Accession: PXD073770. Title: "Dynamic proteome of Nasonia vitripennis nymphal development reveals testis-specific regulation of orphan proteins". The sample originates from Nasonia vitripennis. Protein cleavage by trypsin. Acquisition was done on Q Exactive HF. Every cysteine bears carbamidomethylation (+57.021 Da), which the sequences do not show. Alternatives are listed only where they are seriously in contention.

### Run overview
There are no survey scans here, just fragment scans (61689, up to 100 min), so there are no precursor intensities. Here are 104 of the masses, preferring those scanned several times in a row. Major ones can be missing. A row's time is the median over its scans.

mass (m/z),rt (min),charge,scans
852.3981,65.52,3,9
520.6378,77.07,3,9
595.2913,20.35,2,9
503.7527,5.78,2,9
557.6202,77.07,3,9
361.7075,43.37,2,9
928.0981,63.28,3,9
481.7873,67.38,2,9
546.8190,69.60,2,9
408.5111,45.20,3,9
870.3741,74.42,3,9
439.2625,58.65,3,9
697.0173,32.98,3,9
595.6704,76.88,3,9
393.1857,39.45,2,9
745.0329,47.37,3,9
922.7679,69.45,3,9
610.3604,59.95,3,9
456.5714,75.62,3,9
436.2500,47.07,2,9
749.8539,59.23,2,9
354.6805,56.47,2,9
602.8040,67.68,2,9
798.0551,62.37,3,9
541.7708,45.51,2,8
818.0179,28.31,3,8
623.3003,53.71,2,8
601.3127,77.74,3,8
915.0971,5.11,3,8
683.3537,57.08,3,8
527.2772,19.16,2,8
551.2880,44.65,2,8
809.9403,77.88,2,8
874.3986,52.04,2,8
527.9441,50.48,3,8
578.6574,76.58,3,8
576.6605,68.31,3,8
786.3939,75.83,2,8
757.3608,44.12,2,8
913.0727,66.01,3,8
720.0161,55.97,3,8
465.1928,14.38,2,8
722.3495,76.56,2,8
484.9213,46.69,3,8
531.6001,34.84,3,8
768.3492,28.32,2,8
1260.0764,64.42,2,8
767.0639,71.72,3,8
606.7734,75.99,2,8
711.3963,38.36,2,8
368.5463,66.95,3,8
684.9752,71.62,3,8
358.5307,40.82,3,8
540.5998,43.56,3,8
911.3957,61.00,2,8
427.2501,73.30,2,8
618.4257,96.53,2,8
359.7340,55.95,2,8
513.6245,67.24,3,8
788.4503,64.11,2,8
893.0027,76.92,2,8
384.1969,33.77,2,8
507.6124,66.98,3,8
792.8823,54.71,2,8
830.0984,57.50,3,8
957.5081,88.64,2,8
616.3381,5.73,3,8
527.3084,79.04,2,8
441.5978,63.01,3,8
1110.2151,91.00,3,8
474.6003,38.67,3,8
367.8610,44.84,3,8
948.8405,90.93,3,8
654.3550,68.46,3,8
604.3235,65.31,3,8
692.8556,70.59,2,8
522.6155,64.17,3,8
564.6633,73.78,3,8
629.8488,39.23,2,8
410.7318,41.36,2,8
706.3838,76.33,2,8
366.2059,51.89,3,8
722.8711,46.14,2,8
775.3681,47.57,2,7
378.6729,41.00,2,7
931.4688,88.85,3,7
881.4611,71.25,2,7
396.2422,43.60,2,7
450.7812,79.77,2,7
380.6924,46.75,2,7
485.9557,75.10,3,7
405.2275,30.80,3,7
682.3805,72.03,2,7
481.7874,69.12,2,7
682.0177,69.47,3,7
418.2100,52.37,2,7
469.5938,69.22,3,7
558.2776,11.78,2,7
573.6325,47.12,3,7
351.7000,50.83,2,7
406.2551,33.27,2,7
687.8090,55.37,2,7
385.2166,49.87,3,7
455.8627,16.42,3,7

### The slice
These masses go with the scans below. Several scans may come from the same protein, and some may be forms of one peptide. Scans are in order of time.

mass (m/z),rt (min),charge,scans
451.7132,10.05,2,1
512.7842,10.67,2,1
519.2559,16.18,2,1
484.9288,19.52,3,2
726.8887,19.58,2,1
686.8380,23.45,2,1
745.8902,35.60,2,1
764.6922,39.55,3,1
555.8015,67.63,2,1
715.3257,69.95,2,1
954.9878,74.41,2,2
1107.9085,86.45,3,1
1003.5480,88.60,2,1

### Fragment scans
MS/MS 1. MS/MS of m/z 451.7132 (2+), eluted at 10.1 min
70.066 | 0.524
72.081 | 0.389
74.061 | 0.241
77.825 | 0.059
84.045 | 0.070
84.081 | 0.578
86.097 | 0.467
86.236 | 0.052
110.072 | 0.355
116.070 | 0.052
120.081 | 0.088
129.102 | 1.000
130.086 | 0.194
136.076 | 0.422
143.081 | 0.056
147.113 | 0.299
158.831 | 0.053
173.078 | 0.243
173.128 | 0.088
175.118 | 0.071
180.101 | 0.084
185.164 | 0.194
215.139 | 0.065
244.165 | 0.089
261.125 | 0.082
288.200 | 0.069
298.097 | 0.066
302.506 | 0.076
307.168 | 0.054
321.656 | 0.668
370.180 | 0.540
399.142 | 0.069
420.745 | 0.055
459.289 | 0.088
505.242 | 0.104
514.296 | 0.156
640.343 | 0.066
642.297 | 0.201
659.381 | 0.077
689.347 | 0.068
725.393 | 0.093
Possible sequences:
1) YPHCTPK: 99%
Peak labels:
mz,ion
129.102,y1-H2O
321.656,y5++
84.081,immonium K-NH3
370.180,y6++
70.066,immonium P
136.076,immonium Y
110.072,immonium H
147.113,y1
74.061,immonium T
642.297,y5
130.086,y1-NH3
505.242,y4
244.165,y2
261.125,b2
399.142,int. HCT
298.097,int. HC

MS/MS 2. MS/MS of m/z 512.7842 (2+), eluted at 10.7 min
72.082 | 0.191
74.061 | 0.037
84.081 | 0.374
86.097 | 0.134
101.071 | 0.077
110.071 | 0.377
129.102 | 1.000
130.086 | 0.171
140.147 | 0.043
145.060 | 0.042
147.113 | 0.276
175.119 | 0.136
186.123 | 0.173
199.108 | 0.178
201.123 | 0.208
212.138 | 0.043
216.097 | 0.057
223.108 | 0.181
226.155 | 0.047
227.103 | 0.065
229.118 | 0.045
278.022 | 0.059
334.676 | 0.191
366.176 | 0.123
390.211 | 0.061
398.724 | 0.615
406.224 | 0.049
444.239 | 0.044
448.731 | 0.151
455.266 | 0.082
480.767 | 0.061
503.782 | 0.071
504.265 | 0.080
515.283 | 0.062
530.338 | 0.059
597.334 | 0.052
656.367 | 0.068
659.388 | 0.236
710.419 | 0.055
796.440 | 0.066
Possible sequences:
1) DIHENIRK: 75%
Peak labels:
mz,ion
129.102,y1-H2O
398.724,y6++
110.071,immonium H
84.081,immonium K-NH3
147.113,y1
659.388,y5
201.123,a2
130.086,y1-NH3
86.097,immonium L/I
366.176,b3
455.266,y7++
504.265,prec-NH3++
796.440,y6
390.211,y6-NH3++
530.338,y4
229.118,b2

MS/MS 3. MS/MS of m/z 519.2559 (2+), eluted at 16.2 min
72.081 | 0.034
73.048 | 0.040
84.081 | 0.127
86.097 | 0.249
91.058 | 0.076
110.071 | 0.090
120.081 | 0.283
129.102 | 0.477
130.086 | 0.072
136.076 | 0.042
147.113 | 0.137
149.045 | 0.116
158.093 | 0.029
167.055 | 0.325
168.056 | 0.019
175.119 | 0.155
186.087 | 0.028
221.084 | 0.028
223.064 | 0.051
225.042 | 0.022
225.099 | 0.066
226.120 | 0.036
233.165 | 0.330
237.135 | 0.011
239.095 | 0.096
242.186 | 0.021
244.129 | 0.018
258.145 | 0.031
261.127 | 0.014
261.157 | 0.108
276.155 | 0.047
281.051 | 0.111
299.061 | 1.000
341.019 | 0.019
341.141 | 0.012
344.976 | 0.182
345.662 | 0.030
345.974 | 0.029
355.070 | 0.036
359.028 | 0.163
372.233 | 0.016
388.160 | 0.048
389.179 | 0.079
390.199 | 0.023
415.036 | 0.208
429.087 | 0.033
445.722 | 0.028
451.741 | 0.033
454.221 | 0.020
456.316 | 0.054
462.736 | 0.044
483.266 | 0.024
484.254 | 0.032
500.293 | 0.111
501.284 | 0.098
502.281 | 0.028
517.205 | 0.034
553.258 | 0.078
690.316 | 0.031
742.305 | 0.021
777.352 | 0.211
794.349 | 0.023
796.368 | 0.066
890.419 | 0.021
Possible sequences:
1) FISHYENK: 99%
Peak labels:
mz,ion
129.102,y1-H2O
233.165,a2
120.081,immonium F
86.097,immonium L/I
777.352,b6
147.113,y1
84.081,immonium K-NH3
261.157,b2
110.071,immonium H
389.179,b6++
553.258,y4
130.086,y1-NH3
388.160,int. SHY
136.076,immonium Y
690.316,y5
345.662,y5++
445.722,y7++
390.199,y3
890.419,y7
244.129,y2-NH3

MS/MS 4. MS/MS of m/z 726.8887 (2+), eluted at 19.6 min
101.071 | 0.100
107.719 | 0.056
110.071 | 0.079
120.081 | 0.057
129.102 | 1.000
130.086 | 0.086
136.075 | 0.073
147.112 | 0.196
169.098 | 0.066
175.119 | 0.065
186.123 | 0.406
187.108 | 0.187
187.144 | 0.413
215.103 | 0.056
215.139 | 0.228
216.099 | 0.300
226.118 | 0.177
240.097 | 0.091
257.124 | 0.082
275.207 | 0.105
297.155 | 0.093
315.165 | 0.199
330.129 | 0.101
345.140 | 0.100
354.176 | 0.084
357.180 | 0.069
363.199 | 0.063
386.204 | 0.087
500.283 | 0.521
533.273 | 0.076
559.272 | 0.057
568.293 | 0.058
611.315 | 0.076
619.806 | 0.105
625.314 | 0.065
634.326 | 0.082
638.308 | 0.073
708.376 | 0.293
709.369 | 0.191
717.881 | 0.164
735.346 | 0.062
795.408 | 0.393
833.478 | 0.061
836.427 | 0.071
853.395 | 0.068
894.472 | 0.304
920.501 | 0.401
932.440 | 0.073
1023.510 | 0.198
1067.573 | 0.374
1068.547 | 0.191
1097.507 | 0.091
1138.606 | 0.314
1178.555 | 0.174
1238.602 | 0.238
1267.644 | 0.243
Possible sequences:
1) GKEAFSDGVTSVKK: 99%
Peak labels:
mz,ion
129.102,y1-H2O
186.123,b2
920.501,y9
1067.573,y10
1138.606,y11
1267.644,y12
315.165,b3
147.112,y1
1178.555,b12
717.881,prec-H2O++
275.207,y2
297.155,b3-H2O
386.204,b4
130.086,y1-NH3
634.326,y12++
533.273,b5
169.098,b2-NH3
625.314,y12-H2O++
833.478,y8
120.081,immonium F

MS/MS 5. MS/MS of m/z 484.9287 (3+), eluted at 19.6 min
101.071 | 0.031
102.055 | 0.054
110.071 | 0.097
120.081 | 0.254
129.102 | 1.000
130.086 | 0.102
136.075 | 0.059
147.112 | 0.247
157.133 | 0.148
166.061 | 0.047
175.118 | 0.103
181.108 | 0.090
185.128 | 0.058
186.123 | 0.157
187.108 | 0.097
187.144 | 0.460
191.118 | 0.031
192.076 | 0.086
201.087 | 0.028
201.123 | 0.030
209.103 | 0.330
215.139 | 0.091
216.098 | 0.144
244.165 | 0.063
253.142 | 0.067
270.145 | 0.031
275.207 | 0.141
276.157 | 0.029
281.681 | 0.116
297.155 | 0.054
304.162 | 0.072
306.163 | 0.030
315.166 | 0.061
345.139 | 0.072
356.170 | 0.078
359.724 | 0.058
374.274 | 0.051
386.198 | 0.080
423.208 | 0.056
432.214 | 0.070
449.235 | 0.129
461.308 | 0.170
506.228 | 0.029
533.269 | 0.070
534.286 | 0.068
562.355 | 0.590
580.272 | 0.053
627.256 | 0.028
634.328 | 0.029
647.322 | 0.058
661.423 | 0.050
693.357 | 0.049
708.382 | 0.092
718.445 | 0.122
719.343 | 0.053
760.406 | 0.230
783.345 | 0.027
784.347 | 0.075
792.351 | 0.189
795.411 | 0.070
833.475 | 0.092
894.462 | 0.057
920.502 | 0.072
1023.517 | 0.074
The same neutral mass as scan 4, at another charge and at about the same time. Shared peaks include scan 4's b3, b4, b5, y1, y2, y8, y9 and y12++.
Possible sequences:
1) GKEAFSDGVTSVKK: 99%
Peak labels:
mz,ion
129.102,y1-H2O
562.355,y5
120.081,immonium F
147.112,y1
792.351,b8
461.308,y4
186.123,b2
275.207,y2
718.445,y7
281.681,y5++
130.086,y1-NH3
833.475,y8
386.198,b4
920.502,y9
533.269,b5
534.286,y10++
315.166,b3
359.724,y7++
297.155,b3-H2O
102.055,immonium E
374.274,y3
661.423,y6
634.328,y12++

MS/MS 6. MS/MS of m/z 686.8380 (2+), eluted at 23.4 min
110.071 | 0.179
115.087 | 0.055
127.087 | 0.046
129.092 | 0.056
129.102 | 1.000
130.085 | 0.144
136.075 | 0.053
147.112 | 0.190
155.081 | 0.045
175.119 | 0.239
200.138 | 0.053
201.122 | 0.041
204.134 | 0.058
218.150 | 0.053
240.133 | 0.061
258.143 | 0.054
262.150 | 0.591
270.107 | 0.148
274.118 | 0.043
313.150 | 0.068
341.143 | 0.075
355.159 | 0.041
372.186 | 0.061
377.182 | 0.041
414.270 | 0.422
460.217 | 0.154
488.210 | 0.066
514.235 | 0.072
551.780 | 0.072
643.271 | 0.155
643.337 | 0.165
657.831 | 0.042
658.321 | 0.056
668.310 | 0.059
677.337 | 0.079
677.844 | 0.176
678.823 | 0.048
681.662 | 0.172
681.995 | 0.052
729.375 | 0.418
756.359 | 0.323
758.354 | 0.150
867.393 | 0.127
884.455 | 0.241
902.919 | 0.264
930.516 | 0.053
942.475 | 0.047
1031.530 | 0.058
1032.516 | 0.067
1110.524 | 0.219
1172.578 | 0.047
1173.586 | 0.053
Possible sequences:
1) GPDAFKIEHDSR selected as M+1: 99%
Peak labels:
mz,ion
262.150,y2
756.359,y6
884.455,y7
175.119,y1
1110.524,b10
110.071,immonium H
677.844,prec-H2O++ iso1
643.271,y5
460.217,a5
270.107,b3
677.337,prec-H2O++
341.143,b4
514.235,y4
551.780,y9++
313.150,a4
488.210,b5
1031.530,y8
127.087,a2
155.081,b2
657.831,y11++
377.182,y3

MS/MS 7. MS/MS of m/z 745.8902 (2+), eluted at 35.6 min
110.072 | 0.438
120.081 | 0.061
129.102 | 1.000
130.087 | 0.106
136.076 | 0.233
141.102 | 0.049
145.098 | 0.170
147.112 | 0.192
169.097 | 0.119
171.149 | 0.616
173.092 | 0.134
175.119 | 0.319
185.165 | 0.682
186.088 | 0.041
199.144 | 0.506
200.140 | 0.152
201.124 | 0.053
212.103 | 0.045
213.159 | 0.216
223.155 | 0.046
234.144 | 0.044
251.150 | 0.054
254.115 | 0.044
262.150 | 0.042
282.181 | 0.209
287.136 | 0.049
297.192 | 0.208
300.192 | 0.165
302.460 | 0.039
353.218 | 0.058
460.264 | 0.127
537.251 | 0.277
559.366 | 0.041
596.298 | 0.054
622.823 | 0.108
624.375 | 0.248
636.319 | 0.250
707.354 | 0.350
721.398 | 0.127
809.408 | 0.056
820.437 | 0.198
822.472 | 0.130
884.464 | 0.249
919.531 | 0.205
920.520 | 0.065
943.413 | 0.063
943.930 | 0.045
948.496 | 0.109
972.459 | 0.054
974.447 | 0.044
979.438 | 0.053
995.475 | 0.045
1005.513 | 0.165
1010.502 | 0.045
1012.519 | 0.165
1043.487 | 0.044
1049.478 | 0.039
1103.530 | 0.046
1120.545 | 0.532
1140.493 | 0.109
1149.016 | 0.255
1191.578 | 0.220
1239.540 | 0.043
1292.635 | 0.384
Possible sequences:
1) VVTAN(+0.98)GQLAVSSESK: 99%
Peak labels:
mz,ion
129.102,y1-H2O
171.149,a2
1120.545,y11
199.144,b2
1292.635,y13
707.354,y7
537.251,y5
636.319,y6
1191.578,y12
282.181,b3-H2O
820.437,y8
147.112,y1
145.098,int. TA-CO
1005.513,y10
300.192,b3
173.092,int. TA
948.496,y9
130.087,y1-NH3
353.218,b4-H2O
596.298,y12++
201.124,int. VT
1103.530,y11-NH3
234.144,y2
186.088,int. GQ

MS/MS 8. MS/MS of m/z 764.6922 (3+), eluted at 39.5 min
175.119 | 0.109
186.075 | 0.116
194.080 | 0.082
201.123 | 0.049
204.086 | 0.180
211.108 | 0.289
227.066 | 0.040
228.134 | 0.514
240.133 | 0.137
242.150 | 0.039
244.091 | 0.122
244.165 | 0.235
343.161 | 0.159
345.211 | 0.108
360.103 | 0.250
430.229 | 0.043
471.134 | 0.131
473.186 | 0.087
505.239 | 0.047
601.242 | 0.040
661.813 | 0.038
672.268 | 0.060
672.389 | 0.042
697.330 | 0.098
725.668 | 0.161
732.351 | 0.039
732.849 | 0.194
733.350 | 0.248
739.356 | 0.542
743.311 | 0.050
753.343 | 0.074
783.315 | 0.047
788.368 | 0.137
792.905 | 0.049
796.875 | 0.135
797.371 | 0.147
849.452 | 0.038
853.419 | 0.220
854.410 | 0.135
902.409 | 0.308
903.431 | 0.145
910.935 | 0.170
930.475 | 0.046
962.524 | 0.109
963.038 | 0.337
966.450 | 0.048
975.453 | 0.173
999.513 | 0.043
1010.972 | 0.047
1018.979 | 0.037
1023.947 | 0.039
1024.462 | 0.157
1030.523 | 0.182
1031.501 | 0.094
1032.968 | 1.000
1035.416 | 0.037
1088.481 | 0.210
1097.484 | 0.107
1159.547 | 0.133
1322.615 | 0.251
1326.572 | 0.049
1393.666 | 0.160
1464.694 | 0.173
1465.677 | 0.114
Possible sequences:
1) VQDEDLQAAYEKYPHCTPK: 99%
Peak labels:
mz,ion
1032.968,y17++
739.356,y6
228.134,b2
902.409,y7
211.108,b2-NH3
1322.615,y10
360.103,int. DED
733.350,y12++ iso1
244.165,y2
853.419,y14++
1088.481,y18-NH3++
732.849,y12++
1030.523,y8
1464.694,y12
975.453,y16++
910.935,y15++
1393.666,y11
343.161,b3
1024.462,y17-NH3++
797.371,y13++ iso1
788.368,y13-NH3++
796.875,y13++
1159.547,y9
244.091,int. QD
345.211,y3
697.330,y11++
473.186,int. DEDL
966.450,y16-H2O++
505.239,y4
1023.947,y17-H2O++
242.150,int. LQ
661.813,y10++

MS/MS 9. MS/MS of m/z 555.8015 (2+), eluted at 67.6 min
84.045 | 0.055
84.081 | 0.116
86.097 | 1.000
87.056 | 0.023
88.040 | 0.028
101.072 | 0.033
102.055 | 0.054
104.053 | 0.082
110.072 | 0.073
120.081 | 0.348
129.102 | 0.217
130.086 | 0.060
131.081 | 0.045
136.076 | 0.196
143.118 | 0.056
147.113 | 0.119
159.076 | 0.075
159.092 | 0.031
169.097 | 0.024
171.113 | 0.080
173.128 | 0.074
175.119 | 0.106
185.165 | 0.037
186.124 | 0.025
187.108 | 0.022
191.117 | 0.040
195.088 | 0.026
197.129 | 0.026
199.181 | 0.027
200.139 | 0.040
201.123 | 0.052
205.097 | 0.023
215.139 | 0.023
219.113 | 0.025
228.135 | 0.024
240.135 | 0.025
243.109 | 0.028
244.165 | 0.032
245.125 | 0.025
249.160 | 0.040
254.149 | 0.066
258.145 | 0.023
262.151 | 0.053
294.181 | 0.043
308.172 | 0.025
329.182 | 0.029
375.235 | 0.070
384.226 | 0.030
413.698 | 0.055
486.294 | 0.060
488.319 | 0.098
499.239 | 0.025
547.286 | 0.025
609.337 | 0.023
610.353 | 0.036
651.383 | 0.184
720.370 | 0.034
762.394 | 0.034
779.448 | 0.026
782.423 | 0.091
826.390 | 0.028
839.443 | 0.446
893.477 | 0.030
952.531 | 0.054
Possible sequences:
1) ASIGMYLISR: 99%
Peak labels:
mz,ion
86.097,immonium L/I
839.443,y7
136.076,immonium Y
651.383,y5
175.119,y1
488.319,y4
782.423,y6
104.053,immonium M
171.113,int. IG
159.076,b2
173.128,int. SI-CO
375.235,y3
254.149,b3-H2O
143.118,int. IG-CO
952.531,y8
262.151,y2
201.123,int. SI
131.081,a2
244.165,a3
329.182,b4
245.125,y2-NH3
547.286,prec-NH3++
240.135,int. SIG-H2O
258.145,int. SIG

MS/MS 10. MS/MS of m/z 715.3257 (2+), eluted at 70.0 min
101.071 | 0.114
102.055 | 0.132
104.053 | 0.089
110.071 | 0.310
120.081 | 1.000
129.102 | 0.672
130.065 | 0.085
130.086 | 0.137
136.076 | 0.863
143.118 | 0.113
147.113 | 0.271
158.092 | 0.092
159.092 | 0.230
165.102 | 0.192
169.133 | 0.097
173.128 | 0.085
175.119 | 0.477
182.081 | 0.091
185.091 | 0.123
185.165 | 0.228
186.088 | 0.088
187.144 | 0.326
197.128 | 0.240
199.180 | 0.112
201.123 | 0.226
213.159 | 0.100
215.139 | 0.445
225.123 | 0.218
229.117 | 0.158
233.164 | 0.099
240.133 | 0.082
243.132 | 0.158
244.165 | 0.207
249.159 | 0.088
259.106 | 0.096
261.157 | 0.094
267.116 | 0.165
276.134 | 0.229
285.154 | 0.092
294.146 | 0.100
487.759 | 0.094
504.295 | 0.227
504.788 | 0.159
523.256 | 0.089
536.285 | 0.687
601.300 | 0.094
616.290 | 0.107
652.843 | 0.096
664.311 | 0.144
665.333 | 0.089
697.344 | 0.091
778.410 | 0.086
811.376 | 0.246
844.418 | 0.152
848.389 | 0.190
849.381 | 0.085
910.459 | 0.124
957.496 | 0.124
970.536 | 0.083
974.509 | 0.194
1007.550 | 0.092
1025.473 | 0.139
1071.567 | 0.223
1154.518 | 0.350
Possible sequences:
1) FQEDVFSCLER: 99%
Peak labels:
mz,ion
120.081,immonium F
175.119,y1
1154.518,y9
811.376,y6
276.134,b2
664.311,y5
1025.473,y8
102.055,immonium E
101.071,immonium Q
259.106,b2-NH3
158.092,y1-NH3

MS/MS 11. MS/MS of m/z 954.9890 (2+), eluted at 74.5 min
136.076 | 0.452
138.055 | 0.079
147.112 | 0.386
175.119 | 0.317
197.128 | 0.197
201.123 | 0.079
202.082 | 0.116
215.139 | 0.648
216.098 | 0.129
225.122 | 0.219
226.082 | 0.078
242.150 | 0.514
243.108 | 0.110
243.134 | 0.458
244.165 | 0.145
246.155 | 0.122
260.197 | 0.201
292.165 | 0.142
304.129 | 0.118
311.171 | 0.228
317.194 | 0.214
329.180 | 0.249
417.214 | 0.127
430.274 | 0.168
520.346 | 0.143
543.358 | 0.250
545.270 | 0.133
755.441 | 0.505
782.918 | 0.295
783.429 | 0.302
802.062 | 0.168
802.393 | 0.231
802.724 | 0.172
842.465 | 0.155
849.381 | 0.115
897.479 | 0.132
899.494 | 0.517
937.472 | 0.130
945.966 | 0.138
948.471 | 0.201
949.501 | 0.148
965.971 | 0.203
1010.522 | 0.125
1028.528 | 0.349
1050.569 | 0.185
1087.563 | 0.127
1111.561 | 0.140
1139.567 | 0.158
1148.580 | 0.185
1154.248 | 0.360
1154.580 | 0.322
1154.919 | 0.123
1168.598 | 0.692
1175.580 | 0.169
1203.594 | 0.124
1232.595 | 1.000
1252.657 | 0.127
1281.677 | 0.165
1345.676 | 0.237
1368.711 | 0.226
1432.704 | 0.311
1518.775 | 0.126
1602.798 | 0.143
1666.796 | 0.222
Possible sequences:
1) IQSFSIGM(+15.99)EGSPDILAAR selected as M+1: 99%
Peak labels:
mz,ion
1232.595,y12
1168.598,y12-CH4SO
899.494,y9
242.150,b2
755.441,y7
1028.528,y10
175.119,y1
1432.704,y14
543.358,y5
329.180,b3
1345.676,y13
311.171,b3-H2O
1368.711,y14-CH4SO
1666.796,y16
225.122,b2-NH3
317.194,y3
1175.580,y11
430.274,y4
1281.677,y13-CH4SO
842.465,y8
1602.798,y16-CH4SO
945.966,prec-NH3++
545.270,b5-H2O
216.098,int. QS
1010.522,y10-H2O
246.155,y2
201.123,int. SI

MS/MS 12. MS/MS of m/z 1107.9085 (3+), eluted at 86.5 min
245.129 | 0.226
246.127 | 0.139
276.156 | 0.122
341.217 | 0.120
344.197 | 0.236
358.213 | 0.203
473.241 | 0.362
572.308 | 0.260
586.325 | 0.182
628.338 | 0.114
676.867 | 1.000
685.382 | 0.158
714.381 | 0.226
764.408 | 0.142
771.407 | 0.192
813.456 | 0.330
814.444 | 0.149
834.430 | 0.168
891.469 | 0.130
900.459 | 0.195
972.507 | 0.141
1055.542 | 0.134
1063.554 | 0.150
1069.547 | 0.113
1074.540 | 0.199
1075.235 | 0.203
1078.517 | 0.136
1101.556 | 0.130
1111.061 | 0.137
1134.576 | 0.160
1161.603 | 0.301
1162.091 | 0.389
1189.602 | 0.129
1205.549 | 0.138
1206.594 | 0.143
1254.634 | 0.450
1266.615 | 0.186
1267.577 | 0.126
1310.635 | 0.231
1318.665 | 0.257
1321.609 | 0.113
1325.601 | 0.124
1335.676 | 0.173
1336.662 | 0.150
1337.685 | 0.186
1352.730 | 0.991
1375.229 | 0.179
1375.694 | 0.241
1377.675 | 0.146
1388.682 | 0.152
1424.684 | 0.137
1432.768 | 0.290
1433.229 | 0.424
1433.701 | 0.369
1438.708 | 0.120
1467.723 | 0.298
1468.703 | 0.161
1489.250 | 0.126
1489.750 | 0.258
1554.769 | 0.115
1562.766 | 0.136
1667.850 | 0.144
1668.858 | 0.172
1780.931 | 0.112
Possible sequences:
1) VPFLDLQWTNYYLSLDPSLRQPQNGVEK selected as M+1: 99%
Peak labels:
mz,ion
676.867,y12++
1352.730,y12
1254.634,y21++
473.241,int. PFLD
813.456,b7
1161.603,y20++
572.308,b5
1489.750,y25++ iso1
1318.665,y22++
344.197,b3
245.129,int. PF
714.381,int. PFLDLQ
358.213,int. PFL
1074.540,y27+++
771.407,y7
586.325,int. PFLDL
1335.676,y12-NH3
1668.858,y15 iso1
834.430,y15++
685.382,b6
1377.675,b11
1667.850,y15
972.507,y17++
1111.061,y19++
1562.766,y26++
1055.542,y9
1101.556,prec-H2O+++
1489.250,y25++
276.156,y2
628.338,y11++
1780.931,y16

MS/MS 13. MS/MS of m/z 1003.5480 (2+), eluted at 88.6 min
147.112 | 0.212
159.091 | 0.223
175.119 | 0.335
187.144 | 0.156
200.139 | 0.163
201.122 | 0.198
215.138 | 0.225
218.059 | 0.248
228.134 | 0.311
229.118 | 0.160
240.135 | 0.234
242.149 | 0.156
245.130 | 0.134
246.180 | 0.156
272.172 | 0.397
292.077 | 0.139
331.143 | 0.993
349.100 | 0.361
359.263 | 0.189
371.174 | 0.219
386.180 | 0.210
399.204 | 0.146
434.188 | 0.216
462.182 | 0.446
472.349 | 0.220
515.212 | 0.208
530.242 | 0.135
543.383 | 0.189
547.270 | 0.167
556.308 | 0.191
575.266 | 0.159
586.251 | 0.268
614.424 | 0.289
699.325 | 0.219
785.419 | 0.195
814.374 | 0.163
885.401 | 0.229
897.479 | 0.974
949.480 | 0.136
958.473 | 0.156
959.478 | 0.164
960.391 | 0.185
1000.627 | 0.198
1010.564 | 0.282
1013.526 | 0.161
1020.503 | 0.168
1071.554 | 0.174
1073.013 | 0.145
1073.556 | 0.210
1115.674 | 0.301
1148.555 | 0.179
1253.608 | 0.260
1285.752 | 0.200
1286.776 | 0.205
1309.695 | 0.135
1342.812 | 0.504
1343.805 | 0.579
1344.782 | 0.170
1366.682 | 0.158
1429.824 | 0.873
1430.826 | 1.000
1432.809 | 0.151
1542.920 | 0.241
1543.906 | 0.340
Possible sequences:
1) IGCMLSGGLDSSLVAALLVK selected as M+2: 99%
Peak labels:
mz,ion
1430.826,y15 iso1
331.143,b3
1429.824,y15
462.182,b4
349.100,int. GCM
228.134,int. GGL
1115.674,y11
614.424,y6
1542.920,y16
472.349,y4
434.188,a4
147.112,y1
1285.752,y13
1000.627,y10
543.383,y5
359.263,y3
547.270,a5
575.266,b5
246.180,y2
242.149,int. VAA

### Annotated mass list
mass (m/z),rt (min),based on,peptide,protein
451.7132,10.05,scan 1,YPHCTPK,Asparagine synthetase [glutamine-hydrolyzing] (A0A7M7J4Y6)
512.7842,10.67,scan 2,DIHENIRK (uncertain),"Asparagine synthetase [glutamine-hydrolyzing] (A0A7M7J4Y6), if the peptide is right"
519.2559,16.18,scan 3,FISHYENK,Asparagine synthetase [glutamine-hydrolyzing] (A0A7M7J4Y6)
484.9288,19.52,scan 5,GKEAFSDGVTSVKK,Asparagine synthetase [glutamine-hydrolyzing] (A0A7M7J4Y6)
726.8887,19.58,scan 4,GKEAFSDGVTSVKK,Asparagine synthetase [glutamine-hydrolyzing] (A0A7M7J4Y6)
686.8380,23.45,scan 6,GPDAFKIEHDSR selected as M+1,Asparagine synthetase [glutamine-hydrolyzing] (A0A7M7J4Y6)
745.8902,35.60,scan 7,VVTAN(+0.98)GQLAVSSESK,Asparagine synthetase [glutamine-hydrolyzing] (A0A7M7J4Y6)
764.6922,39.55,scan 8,VQDEDLQAAYEKYPHCTPK,Asparagine synthetase [glutamine-hydrolyzing] (A0A7M7J4Y6)
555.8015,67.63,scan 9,ASIGMYLISR,Asparagine synthetase [glutamine-hydrolyzing] (A0A7M7J4Y6)
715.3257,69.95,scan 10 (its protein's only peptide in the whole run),FQEDVFSCLER,Protein polybromo-1 (A0A7M7QTG4) (rests on one peptide)
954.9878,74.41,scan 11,IQSFSIGM(+15.99)EGSPDILAAR selected as M+1,Asparagine synthetase [glutamine-hydrolyzing] (A0A7M7J4Y6)
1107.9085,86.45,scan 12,VPFLDLQWTNYYLSLDPSLRQPQNGVEK selected as M+1,Asparagine synthetase [glutamine-hydrolyzing] (A0A7M7J4Y6)
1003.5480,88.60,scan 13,IGCMLSGGLDSSLVAALLVK selected as M+2,Asparagine synthetase [glutamine-hydrolyzing] (A0A7M7J4Y6)

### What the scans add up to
- Scans 1, 3, 4, 5, 6, 7, 8, 9, 11, 12 and 13: 10 peptides of Asparagine synthetase [glutamine-hydrolyzing] (100113652, A0A7M7J4Y6). These scans cover residues 29-40, 149-163, 250-269, 280-297, 338-347, 415-442, 463-476, 490-508 and 550-557 of its 560 residues. Scan 2 may belong here too.